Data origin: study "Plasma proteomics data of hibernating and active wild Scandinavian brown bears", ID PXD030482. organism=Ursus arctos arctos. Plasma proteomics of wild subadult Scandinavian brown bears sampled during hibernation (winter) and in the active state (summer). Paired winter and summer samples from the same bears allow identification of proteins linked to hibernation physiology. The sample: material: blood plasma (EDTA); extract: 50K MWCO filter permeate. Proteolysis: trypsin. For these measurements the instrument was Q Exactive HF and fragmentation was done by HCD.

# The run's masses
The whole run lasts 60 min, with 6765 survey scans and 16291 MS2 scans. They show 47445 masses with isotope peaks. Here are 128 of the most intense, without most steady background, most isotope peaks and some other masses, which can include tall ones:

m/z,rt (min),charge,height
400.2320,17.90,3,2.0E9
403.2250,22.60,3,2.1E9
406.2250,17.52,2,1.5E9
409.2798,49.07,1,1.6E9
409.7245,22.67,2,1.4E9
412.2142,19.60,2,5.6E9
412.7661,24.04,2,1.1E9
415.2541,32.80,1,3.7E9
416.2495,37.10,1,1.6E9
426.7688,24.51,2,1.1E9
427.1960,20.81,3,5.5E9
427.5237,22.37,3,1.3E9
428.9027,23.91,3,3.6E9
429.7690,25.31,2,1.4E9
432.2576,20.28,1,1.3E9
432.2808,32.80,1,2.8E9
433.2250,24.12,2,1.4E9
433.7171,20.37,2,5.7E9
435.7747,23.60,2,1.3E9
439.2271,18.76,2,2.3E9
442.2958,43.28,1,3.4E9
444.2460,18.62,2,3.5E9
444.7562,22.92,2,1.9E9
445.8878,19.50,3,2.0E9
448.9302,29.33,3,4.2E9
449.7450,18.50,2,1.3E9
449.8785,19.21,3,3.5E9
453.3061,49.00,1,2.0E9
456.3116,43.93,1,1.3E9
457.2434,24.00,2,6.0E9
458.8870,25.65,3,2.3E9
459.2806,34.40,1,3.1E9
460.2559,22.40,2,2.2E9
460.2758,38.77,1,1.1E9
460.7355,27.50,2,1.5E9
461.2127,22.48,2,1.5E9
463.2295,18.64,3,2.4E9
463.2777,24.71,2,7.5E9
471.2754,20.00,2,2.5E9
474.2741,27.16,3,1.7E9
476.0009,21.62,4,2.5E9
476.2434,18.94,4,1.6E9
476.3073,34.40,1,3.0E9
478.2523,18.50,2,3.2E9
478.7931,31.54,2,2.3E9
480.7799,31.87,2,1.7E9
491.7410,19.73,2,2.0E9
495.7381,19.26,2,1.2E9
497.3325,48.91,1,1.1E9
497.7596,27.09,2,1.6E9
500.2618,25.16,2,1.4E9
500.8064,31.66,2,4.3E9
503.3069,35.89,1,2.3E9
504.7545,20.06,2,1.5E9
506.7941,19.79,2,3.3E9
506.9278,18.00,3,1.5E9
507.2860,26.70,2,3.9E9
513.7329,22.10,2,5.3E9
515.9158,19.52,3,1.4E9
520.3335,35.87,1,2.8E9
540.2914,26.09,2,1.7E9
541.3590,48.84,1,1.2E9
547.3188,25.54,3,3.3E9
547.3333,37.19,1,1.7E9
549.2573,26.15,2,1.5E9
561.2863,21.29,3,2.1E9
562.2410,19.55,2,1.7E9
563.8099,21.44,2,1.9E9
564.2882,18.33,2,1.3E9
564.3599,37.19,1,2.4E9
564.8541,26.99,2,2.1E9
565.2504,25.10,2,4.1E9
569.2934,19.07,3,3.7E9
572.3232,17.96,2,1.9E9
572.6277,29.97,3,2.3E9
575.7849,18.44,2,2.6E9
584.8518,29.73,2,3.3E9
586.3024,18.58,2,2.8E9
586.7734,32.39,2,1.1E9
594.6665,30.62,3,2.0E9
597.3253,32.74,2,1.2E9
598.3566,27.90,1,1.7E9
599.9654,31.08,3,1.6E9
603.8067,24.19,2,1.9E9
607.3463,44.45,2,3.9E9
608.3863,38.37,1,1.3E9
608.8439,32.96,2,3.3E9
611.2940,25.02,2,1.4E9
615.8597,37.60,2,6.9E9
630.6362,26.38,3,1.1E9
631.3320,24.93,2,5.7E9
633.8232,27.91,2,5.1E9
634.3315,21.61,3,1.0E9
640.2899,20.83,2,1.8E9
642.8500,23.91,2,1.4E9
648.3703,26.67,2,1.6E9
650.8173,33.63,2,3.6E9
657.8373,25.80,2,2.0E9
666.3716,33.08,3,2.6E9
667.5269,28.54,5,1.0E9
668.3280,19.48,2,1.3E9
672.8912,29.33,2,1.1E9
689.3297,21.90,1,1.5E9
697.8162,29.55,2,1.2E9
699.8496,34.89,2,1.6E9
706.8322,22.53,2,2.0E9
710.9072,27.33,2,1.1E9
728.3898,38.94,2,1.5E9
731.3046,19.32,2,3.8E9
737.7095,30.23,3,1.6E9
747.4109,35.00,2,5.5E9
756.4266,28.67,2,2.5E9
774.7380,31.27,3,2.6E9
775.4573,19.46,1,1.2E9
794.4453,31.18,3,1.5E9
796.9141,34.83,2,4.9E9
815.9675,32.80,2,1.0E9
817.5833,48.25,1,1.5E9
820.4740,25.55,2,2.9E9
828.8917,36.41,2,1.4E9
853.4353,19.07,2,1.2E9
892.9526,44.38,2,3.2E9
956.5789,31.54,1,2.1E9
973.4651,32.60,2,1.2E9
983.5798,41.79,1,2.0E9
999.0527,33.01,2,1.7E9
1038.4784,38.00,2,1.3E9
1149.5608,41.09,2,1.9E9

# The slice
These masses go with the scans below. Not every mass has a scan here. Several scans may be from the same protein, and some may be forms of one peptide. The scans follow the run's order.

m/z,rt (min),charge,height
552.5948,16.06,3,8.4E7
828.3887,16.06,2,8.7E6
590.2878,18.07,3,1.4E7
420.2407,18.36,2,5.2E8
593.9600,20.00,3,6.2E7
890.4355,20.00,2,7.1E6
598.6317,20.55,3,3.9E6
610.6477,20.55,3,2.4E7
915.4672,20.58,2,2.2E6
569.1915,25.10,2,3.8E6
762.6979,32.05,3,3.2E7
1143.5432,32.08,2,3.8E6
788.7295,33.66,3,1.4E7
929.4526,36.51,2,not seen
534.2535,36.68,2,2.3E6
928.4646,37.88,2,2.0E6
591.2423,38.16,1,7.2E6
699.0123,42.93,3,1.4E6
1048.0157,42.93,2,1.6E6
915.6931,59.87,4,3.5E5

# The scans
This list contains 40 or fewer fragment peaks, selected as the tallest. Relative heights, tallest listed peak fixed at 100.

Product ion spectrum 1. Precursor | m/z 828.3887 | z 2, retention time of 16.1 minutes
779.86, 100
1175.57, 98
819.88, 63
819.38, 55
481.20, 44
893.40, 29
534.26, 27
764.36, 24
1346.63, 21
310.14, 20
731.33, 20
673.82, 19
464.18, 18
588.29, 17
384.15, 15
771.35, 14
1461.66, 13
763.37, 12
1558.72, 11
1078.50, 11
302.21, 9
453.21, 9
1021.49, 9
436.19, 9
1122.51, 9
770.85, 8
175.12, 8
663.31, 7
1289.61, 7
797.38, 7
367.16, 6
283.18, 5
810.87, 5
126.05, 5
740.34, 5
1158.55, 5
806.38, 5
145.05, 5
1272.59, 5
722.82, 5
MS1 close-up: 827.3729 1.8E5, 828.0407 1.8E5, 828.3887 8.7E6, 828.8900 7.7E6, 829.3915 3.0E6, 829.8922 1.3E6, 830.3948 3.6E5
Peak labels: 175.12 = y1, 283.18 = internal PGK, 310.14 = b3, 367.16 = b4, 453.21 = a5, 464.18 = b5-NH3, 481.20 = b5, 534.26 = y6, 588.29 = y12^2, 663.31 = y7, 673.82 = y14^2, 722.82 = y15-NH3^2, 731.33 = y15^2, 763.37 = b8, 764.36 = y8, 770.85 = y16-H2O^2, 771.35 = y16-NH3^2, 779.86 = y16^2, 819.38 = p-H2O^2, 819.88 = p-NH3^2, 893.40 = y9, 1021.49 = y10, 1078.50 = y11, 1122.51 = b11, 1158.55 = y12-NH3, 1175.57 = y12, 1272.59 = y13-NH3, 1289.61 = y13, 1346.63 = y14, 1461.66 = y15, 1558.72 = y16
Rank 1: PPDGNPGKETEGGSGTR - 99%
Protein: Hemopexin (HPX, A0A452SJY2, Ursus americanus)

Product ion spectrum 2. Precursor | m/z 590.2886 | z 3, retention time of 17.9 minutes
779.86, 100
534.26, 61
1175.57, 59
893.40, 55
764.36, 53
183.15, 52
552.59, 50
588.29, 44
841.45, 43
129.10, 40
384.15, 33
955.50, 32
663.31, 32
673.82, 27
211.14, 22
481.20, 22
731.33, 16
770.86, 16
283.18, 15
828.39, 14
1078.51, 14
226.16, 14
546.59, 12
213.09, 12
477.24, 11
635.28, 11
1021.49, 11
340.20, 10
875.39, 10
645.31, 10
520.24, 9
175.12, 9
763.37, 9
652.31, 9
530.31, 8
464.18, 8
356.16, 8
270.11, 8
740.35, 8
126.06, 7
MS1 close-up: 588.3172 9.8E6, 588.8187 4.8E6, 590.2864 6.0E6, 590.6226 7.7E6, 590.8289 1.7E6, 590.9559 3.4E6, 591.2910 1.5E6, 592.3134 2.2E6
Against scan 1, this peptide measures about 113.08 Da heavier. The peaks in common include scan 1's y9, y10, y11, y12, y12^2, y14^2, y15^2 and y16^2.
Peak labels: 175.12 = y1, 183.15 = a2, 211.14 = b2, 213.09 = internal PD, 270.11 = internal PDG, 283.18 = internal PGK, 384.15 = internal PDGN, 477.24 = y5, 481.20 = internal PPDGN, 520.24 = y16^3, 534.26 = y6, 552.59 = y17^3, 588.29 = y12^2, 645.31 = y13^2, 663.31 = y7, 673.82 = y14^2, 731.33 = y15^2, 764.36 = y8, 770.86 = y16-H2O^2, 779.86 = y16^2, 828.39 = y17^2, 875.39 = y9-H2O, 893.40 = y9, 1021.49 = y10, 1078.51 = y11, 1175.57 = y12
Rank 1: LPPDGNPGKETEGGSGTR - 99%
Protein: Hemopexin (HPX, A0A452SJY2, Ursus americanus)

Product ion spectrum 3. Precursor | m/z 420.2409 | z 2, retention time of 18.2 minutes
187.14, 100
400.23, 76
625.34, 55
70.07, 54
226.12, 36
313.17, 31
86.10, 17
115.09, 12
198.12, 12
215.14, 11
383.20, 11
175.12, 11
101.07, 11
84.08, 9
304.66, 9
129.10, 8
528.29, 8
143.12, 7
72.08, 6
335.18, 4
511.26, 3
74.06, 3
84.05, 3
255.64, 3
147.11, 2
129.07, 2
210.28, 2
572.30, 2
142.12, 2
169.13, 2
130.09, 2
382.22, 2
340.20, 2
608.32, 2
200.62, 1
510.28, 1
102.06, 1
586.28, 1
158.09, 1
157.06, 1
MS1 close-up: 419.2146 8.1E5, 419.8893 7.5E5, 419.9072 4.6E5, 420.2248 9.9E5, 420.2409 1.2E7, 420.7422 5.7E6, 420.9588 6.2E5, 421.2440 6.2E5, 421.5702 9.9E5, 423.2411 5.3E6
Peak labels: 70.07 = immonium P, 74.06 = a1, 84.05 = immonium Q-NH3, 86.10 = immonium L/I, 101.07 = immonium Q, 158.09 = y1-NH3, 175.12 = y1, 187.14 = a2, 198.12 = internal PQ-CO, 215.14 = b2, 226.12 = internal PQ, 304.66 = y5-NH3^2, 313.17 = y5^2, 382.22 = y3-H2O, 383.20 = y3-NH3, 400.23 = y3, 510.28 = y4-H2O, 511.26 = y4-NH3, 528.29 = y4, 608.32 = y5-NH3, 625.34 = y5
Rank 1: TLPQPQR - 70%
Protein: Hemopexin (HPX, A0A452SJY2, Ursus americanus), if the peptide is right

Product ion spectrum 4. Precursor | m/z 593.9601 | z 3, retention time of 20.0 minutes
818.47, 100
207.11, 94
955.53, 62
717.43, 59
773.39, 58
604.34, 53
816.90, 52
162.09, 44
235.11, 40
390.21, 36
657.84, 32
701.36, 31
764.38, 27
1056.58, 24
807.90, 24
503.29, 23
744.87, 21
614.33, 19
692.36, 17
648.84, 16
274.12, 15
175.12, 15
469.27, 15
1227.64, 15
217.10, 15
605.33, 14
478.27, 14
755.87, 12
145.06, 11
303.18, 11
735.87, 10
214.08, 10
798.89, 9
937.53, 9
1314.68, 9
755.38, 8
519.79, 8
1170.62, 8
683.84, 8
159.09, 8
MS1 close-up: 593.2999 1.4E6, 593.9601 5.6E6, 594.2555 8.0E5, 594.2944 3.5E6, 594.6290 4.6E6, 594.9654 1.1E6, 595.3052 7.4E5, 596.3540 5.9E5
Peak labels: 145.06 = internal SG, 175.12 = y1, 207.11 = a2, 217.10 = b2-H2O, 235.11 = b2, 274.12 = b3-H2O, 303.18 = y3, 390.21 = y4, 469.27 = y9-H2O^2, 478.27 = y9^2, 503.29 = y5, 519.79 = y10-H2O^2, 604.34 = y6, 614.33 = y12^2, 648.84 = y13-H2O^2, 657.84 = y13^2, 692.36 = y14-H2O^2, 701.36 = y14^2, 717.43 = y7, 735.87 = y15-H2O^2, 744.87 = y15^2, 764.38 = y16-H2O^2, 773.39 = y16^2, 807.90 = y17-H2O^2, 816.90 = y17^2, 818.47 = y8, 937.53 = y9-H2O, 955.53 = y9, 1056.58 = y10, 1170.62 = y11, 1227.64 = y12, 1314.68 = y13
Rank 1: FSGSSSGNTHTLTISGAR - 99%
Protein: Ig-like domain-containing protein (A0A452SXG8, Ursus maritimus)

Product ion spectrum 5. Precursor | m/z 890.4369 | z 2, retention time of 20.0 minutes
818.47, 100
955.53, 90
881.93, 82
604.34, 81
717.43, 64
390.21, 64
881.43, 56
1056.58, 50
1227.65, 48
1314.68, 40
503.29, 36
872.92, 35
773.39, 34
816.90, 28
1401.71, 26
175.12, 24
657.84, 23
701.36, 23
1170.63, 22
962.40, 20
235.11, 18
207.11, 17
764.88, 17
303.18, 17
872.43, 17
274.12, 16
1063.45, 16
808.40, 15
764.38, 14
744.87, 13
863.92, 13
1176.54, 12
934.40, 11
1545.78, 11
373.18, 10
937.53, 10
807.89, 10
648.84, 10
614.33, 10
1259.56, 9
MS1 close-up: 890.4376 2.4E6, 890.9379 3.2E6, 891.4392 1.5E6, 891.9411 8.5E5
The same neutral mass as scan 4, at another charge and at about the same time. Shared peaks include scan 4's y12, y12^2, y13, y13^2, y14^2, y15^2, y16^2 and y17^2.
Peak labels: 175.12 = y1, 207.11 = a2, 235.11 = b2, 274.12 = b3-H2O, 303.18 = y3, 373.18 = y4-NH3, 390.21 = y4, 503.29 = y5, 604.34 = y6, 614.33 = y12^2, 648.84 = y13-H2O^2, 657.84 = y13^2, 701.36 = y14^2, 717.43 = y7, 744.87 = y15^2, 764.38 = y16-H2O^2, 764.88 = y16-NH3^2, 773.39 = y16^2, 807.89 = y17-H2O^2, 808.40 = y17-H2O^2 iso1, 816.90 = y17^2, 818.47 = y8, 881.43 = p-H2O^2, 881.93 = p-NH3^2, 934.40 = a10, 937.53 = y9-H2O, 955.53 = y9, 962.40 = b10, 1056.58 = y10, 1063.45 = b11, 1170.63 = y11, 1176.54 = b12, 1227.65 = y12, 1259.56 = b13-H2O, 1314.68 = y13, 1401.71 = y14, 1545.78 = y16
Rank 1: FSGSSSGNTHTLTISGAR - 99%
Protein: Ig-like domain-containing protein (A0A452SXG8, Ursus maritimus)

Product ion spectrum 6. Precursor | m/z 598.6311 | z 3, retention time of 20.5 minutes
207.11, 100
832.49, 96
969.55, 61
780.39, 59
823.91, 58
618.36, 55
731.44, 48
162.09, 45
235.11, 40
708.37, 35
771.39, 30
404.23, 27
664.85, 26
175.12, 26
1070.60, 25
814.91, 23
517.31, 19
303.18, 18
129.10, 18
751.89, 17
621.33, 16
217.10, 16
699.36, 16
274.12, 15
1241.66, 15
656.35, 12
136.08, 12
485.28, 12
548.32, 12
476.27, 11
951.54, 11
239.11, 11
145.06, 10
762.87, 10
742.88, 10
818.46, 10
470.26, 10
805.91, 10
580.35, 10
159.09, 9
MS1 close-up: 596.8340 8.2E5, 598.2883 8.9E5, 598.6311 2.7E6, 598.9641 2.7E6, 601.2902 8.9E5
Peak labels: none
Rank 1: unknown

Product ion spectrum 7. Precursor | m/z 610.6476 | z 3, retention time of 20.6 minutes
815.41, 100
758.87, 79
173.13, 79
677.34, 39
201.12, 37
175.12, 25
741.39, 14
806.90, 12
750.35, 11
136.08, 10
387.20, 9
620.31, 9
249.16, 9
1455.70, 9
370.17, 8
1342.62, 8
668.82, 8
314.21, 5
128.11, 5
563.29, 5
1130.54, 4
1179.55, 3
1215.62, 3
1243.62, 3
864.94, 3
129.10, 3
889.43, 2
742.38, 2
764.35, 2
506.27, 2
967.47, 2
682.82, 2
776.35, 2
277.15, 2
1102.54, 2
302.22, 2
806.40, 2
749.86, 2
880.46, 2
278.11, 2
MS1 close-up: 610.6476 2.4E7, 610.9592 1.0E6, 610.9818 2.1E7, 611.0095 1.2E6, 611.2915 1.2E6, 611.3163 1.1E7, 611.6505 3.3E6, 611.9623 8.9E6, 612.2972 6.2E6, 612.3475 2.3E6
Peak labels: 136.08 = immonium Y, 173.13 = a2, 175.12 = y1, 201.12 = b2, 249.16 = internal IY-CO, 277.15 = internal IY, 278.11 = internal YN, 314.21 = b3, 370.17 = y3-NH3, 387.20 = y3, 506.27 = y9^2, 563.29 = y10^2, 620.31 = y11^2, 668.82 = y12-NH3^2, 677.34 = y12^2, 741.39 = y7, 749.86 = y13-H2O^2, 750.35 = y13-NH3^2, 758.87 = y13^2, 806.40 = y14-H2O^2, 806.90 = y14-NH3^2, 815.41 = y14^2, 864.94 = y15^2, 880.46 = y8-NH3
Rank 1: TVIYNNNNRPSGIPDR - 99%
Protein: Ig-like domain-containing protein (A0A452TR36, Ursus maritimus)

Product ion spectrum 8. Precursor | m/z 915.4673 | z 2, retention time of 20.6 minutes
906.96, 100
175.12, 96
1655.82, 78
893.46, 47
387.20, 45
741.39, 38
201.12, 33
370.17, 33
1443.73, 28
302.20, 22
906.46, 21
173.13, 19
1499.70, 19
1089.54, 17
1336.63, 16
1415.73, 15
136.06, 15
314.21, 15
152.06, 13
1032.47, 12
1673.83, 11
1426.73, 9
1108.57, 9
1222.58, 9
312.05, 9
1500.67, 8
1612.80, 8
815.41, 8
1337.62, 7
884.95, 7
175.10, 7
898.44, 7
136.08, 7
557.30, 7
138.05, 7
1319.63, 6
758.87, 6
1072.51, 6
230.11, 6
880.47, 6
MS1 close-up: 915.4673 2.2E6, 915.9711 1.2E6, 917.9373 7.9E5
The same neutral mass as scan 7, at another charge and at about the same time. Shared peaks include scan 7's b2, b3, y1, y3, y7, y13^2 and y14^2.
Peak labels: 136.08 = immonium Y, 173.13 = a2, 175.12 = y1, 201.12 = b2, 314.21 = b3, 370.17 = y3-NH3, 387.20 = y3, 557.30 = y5, 741.39 = y7, 758.87 = y13^2, 815.41 = y14^2, 880.47 = y8-NH3, 906.46 = p-H2O^2, 906.96 = p-NH3^2, 1072.51 = b9-NH3, 1089.54 = b9, 1108.57 = y10-NH3, 1222.58 = y11-NH3, 1336.63 = y12-NH3, 1415.73 = a13, 1426.73 = b13-NH3, 1443.73 = b13, 1499.70 = y13-NH3, 1612.80 = y14-NH3, 1655.82 = b15
Rank 1: TVIYNNNNRPSGIPDR - 90%
Protein: Ig-like domain-containing protein (A0A452TR36, Ursus maritimus)

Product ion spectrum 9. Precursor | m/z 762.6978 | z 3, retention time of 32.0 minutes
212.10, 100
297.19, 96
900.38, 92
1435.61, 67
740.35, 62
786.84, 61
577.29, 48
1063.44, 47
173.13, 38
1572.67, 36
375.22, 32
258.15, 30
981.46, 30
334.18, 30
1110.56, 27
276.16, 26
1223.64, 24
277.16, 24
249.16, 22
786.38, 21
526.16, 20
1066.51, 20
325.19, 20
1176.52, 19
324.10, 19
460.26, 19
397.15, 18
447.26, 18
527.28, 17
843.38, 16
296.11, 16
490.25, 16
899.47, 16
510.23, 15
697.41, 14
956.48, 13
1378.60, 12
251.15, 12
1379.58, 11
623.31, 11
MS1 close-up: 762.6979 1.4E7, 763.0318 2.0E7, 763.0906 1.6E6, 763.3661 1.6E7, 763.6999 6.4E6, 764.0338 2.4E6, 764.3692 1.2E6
Peak labels: 212.10 = b3, 249.16 = internal LY-CO, 251.15 = internal IH, 258.15 = y2-H2O, 276.16 = y2, 277.16 = internal LY, 296.11 = internal YC[Carbamidomethyl]-CO, 297.19 = a4, 324.10 = internal YC[Carbamidomethyl], 325.19 = b4, 334.18 = internal GLY, 375.22 = y3, 397.15 = internal HGSD, 447.26 = internal GLYL, 490.25 = y4, 526.16 = internal C[Carbamidomethyl]YSD, 577.29 = y5, 740.35 = y6, 786.84 = y13^2, 843.38 = y14^2, 900.38 = y7, 981.46 = y16^2, 1063.44 = y8, 1066.51 = y18^2, 1110.56 = b11, 1176.52 = y9, 1223.64 = b12, 1435.61 = y12, 1572.67 = y13
Rank 1: GPGLYLIHGSDLYC[Carbamidomethyl]YSDVEK - 99%
Protein: Hemopexin (HPX, A0A452SJY2, Ursus americanus)

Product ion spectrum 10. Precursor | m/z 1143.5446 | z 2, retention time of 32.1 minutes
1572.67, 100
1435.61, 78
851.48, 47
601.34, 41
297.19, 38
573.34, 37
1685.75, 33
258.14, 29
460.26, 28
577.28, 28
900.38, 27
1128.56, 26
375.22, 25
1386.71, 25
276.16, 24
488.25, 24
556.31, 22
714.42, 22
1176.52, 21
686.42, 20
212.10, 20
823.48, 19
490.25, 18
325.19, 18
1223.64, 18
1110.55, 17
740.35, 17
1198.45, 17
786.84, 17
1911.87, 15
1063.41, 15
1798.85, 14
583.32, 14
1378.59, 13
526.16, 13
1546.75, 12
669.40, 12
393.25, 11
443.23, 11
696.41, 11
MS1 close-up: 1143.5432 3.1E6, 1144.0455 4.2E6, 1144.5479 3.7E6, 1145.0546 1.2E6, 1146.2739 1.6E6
Same neutral mass as scan 9, in a different charge state and at about the same time. Recurring here: that scan's y4, y5, y6, y7, y9, y12, y13 and y13^2.
Peak labels: 212.10 = b3, 258.14 = y2-H2O, 276.16 = y2, 297.19 = a4, 325.19 = b4, 375.22 = y3, 460.26 = a5, 488.25 = b5, 490.25 = y4, 526.16 = internal C[Carbamidomethyl]YSD, 573.34 = a6, 577.28 = y5, 583.32 = b6-H2O, 601.34 = b6, 686.42 = a7, 696.41 = b7-H2O, 714.42 = b7, 740.35 = y6, 786.84 = y13^2, 823.48 = a8, 851.48 = b8, 900.38 = y7, 1110.55 = b11, 1176.52 = y9, 1223.64 = b12, 1378.59 = y11, 1386.71 = b13, 1435.61 = y12, 1546.75 = b14, 1572.67 = y13, 1685.75 = y14, 1798.85 = y15, 1911.87 = b17
Rank 1: GPGLYLIHGSDLYC[Carbamidomethyl]YSDVEK - 99%
Protein: Hemopexin (HPX, A0A452SJY2, Ursus americanus)

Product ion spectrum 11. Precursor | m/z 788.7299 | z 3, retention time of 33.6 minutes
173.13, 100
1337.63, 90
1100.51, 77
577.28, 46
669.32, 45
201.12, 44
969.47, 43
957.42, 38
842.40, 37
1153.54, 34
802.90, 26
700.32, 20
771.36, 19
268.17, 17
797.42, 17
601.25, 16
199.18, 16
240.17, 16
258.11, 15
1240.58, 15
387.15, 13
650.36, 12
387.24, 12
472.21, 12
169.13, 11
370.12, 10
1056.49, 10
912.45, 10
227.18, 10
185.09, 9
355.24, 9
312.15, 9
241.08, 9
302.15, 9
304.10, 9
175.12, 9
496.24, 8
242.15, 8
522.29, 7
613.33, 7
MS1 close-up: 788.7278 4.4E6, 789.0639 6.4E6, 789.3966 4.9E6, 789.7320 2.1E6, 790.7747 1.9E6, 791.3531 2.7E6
Peak labels: 175.12 = y1, 185.09 = internal PS, 199.18 = a2, 227.18 = b2, 242.15 = internal LQ, 258.11 = internal QE, 268.17 = internal PGI, 302.15 = internal FPG, 355.24 = b3, 387.15 = internal QEE, 472.21 = y3, 496.24 = internal PSPVD, 577.28 = y10^2, 601.25 = y4, 613.33 = b5, 669.32 = y12^2, 700.32 = y5, 771.36 = y6, 802.90 = y15^2, 842.40 = y7, 957.42 = y8, 1056.49 = y9, 1153.54 = y10, 1240.58 = y11, 1337.63 = y12
Rank 1: LLQEEFPGIPSPVDAAVEC[Carbamidomethyl]HR - 99%
Protein: Hemopexin (HPX, A0A452SJY2, Ursus americanus)

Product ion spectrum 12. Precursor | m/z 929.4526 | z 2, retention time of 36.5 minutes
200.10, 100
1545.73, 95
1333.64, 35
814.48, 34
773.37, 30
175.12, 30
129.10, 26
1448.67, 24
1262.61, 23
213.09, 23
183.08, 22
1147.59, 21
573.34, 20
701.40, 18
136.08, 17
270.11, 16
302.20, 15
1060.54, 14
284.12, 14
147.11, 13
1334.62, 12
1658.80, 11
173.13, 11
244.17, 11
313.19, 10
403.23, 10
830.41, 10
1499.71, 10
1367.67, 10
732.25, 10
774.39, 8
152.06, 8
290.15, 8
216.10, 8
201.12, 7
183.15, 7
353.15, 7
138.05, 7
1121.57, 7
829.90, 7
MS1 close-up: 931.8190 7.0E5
Peak labels: 175.12 = y1, 183.08 = b2-NH3, 200.10 = b2, 213.09 = internal PD, 284.12 = internal PDA, 290.15 = y2, 313.19 = b3, 403.23 = y3, 573.34 = y5, 701.40 = y6, 773.37 = y14^2, 814.48 = y7, 829.90 = y15^2, 830.41 = y15^2 iso1, 1060.54 = y9, 1147.59 = y10, 1262.61 = y11, 1333.64 = y12, 1448.67 = y13, 1545.73 = y14, 1658.80 = y15
Rank 1: AQLPDAS[Formyl]SMDLQGLIDR - 90%
Protein: Vitamin D-binding protein (GC, A0A452TH18, Ursus maritimus)

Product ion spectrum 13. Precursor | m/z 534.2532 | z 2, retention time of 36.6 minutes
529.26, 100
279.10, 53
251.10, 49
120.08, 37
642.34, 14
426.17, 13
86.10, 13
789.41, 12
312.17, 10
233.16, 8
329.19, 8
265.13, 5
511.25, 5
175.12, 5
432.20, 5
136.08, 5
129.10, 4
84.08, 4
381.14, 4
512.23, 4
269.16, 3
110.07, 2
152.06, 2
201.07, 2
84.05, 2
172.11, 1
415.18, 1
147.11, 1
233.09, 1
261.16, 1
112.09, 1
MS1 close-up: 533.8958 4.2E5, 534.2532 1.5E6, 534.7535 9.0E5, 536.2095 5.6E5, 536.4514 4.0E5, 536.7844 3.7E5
Peak labels: 86.10 = immonium L/I, 112.09 = immonium R-NH3, 120.08 = immonium F, 136.08 = immonium Y, 175.12 = y1, 201.07 = internal PC, 233.16 = internal FI-CO, 251.10 = a2, 261.16 = internal FI, 265.13 = y5^2, 279.10 = b2, 312.17 = y3-NH3, 329.19 = y3, 415.18 = y4-NH3, 426.17 = b3, 432.20 = y4, 512.23 = y5-NH3, 529.26 = y5, 642.34 = y6, 789.41 = y7
Rank 1: DYFIPCPGR - 99%
Protein: Hemopexin (HPX, A0A452SJY2, Ursus americanus)

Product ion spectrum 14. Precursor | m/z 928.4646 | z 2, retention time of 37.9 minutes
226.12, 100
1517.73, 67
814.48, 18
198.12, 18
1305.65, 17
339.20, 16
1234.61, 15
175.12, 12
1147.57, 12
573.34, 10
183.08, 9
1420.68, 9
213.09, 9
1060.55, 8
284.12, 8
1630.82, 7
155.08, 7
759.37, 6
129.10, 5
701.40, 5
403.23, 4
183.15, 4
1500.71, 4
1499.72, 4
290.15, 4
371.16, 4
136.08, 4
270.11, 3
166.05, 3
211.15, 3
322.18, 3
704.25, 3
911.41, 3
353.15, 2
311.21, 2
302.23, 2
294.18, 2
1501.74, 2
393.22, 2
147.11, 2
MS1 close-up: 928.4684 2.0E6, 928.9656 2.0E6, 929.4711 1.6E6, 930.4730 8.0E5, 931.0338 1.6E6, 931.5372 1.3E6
Relative to scan 12, the neutral mass is about 1.98 Da lighter. Recurring here: that scan's y1, y2, y3, y5, y6, y7, y9 and y10.
Peak labels: 175.12 = y1, 183.15 = internal LP-CO, 198.12 = a2, 211.15 = internal LP, 213.09 = internal PD, 226.12 = b2, 284.12 = internal PDA, 290.15 = y2, 311.21 = a3, 322.18 = b3-NH3, 339.20 = b3, 371.16 = internal PDAS, 403.23 = y3, 573.34 = y5, 701.40 = y6, 759.37 = y14^2, 814.48 = y7, 1060.55 = y9, 1147.57 = y10, 1234.61 = y11, 1305.65 = y12, 1420.68 = y13, 1499.72 = y14-H2O, 1500.71 = y14-NH3, 1517.73 = y14, 1630.82 = y15
Rank 1: [Delta:H(2)C(2)]-AQLPDASSMDLQGLIDR - 85%
Protein: Vitamin D-binding protein (GC, A0A452TH18, Ursus maritimus)

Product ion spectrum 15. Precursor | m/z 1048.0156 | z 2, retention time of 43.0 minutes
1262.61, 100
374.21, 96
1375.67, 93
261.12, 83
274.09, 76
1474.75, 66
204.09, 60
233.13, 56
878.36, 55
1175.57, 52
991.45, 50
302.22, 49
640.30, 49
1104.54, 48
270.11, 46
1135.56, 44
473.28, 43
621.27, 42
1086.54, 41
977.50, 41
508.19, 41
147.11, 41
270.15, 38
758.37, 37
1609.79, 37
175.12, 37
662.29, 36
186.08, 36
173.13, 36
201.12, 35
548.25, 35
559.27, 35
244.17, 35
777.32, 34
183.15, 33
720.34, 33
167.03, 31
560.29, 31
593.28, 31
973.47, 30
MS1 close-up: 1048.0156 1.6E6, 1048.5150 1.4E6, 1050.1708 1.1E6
Peak labels: 374.21 = internal PYL, 473.28 = internal PYLV, 508.19 = b4, 548.25 = y5, 593.28 = a5, 621.27 = b5, 662.29 = y6, 720.34 = b6, 777.32 = y7, 878.36 = y8, 991.45 = y9, 1086.54 = y10-H2O, 1104.54 = y10, 1175.57 = y11, 1262.61 = y12, 1474.75 = y14
Rank 1: C[Carbamidomethyl]SPYLVLSALLTDNHGATY - 99%
Protein: Hemopexin (HPX, A0A452SJY2, Ursus americanus)

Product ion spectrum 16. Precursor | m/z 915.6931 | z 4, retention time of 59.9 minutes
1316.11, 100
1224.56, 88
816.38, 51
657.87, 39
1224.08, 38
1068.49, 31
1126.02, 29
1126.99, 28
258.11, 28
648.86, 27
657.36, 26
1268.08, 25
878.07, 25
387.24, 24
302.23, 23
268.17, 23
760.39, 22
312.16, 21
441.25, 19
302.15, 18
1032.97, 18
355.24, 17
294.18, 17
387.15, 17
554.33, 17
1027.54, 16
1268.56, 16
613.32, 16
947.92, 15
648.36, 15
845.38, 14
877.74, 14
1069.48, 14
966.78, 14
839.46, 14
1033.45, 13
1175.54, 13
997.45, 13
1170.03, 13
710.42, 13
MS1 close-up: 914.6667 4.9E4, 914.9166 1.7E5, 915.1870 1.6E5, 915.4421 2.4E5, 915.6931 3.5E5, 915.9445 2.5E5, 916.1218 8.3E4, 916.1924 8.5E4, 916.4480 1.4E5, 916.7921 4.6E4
Peak labels: 258.11 = internal DAA, 268.17 = internal PGI, 294.18 = y2, 302.15 = internal FPG, 312.16 = internal PVD, 355.24 = b3, 387.15 = internal QEE, 441.25 = y3, 554.33 = y4, 613.32 = b5, 710.42 = y6, 760.39 = b6, 839.46 = y7, 1027.54 = b9, 1069.48 = y19^2, 1126.99 = y20^2, 1268.56 = y23^2
Rank 1: LLQEEFPGIPSPVDAAVECHRGECQDEGVLFFK - 90%
Protein: Hemopexin (HPX, A0A452SJY2, Ursus americanus)

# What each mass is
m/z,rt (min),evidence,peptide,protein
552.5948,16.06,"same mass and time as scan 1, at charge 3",PPDGNPGKETEGGSGTR,HPX
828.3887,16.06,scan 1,PPDGNPGKETEGGSGTR,HPX
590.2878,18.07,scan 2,LPPDGNPGKETEGGSGTR,HPX
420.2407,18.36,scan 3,TLPQPQR (uncertain),"HPX, if the peptide is right"
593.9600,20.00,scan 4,FSGSSSGNTHTLTISGAR,Ig-like domain-containing protein (A0A452SXG8)
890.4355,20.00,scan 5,FSGSSSGNTHTLTISGAR,Ig-like domain-containing protein (A0A452SXG8)
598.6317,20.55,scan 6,no label,-
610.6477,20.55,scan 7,TVIYNNNNRPSGIPDR,Ig-like domain-containing protein (A0A452TR36)
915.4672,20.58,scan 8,TVIYNNNNRPSGIPDR,Ig-like domain-containing protein (A0A452TR36)
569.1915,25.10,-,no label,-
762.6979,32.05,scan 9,GPGLYLIHGSDLYC[Carbamidomethyl]YSDVEK,HPX
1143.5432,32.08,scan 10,GPGLYLIHGSDLYC[Carbamidomethyl]YSDVEK,HPX
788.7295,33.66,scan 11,LLQEEFPGIPSPVDAAVEC[Carbamidomethyl]HR,HPX
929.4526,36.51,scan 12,AQLPDAS[Formyl]SMDLQGLIDR,Vitamin D-binding protein (A0A452TH18)
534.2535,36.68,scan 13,DYFIPCPGR,HPX
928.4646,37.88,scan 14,[Delta:H(2)C(2)]-AQLPDASSMDLQGLIDR,Vitamin D-binding protein (A0A452TH18)
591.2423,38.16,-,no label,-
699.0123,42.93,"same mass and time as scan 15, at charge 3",C[Carbamidomethyl]SPYLVLSALLTDNHGATY,HPX
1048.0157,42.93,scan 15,C[Carbamidomethyl]SPYLVLSALLTDNHGATY,HPX
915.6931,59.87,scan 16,LLQEEFPGIPSPVDAAVECHRGECQDEGVLFFK,HPX

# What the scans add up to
- Scans 1, 2, 9, 10, 11, 13, 15 and 16: 7 peptides of Hemopexin (HPX, A0A452SJY2, Ursus americanus). These scans cover residues 26-43, 133-165, 228-236, 259-277 and 424-443 of its 464 residues. Scan 3 may belong here too.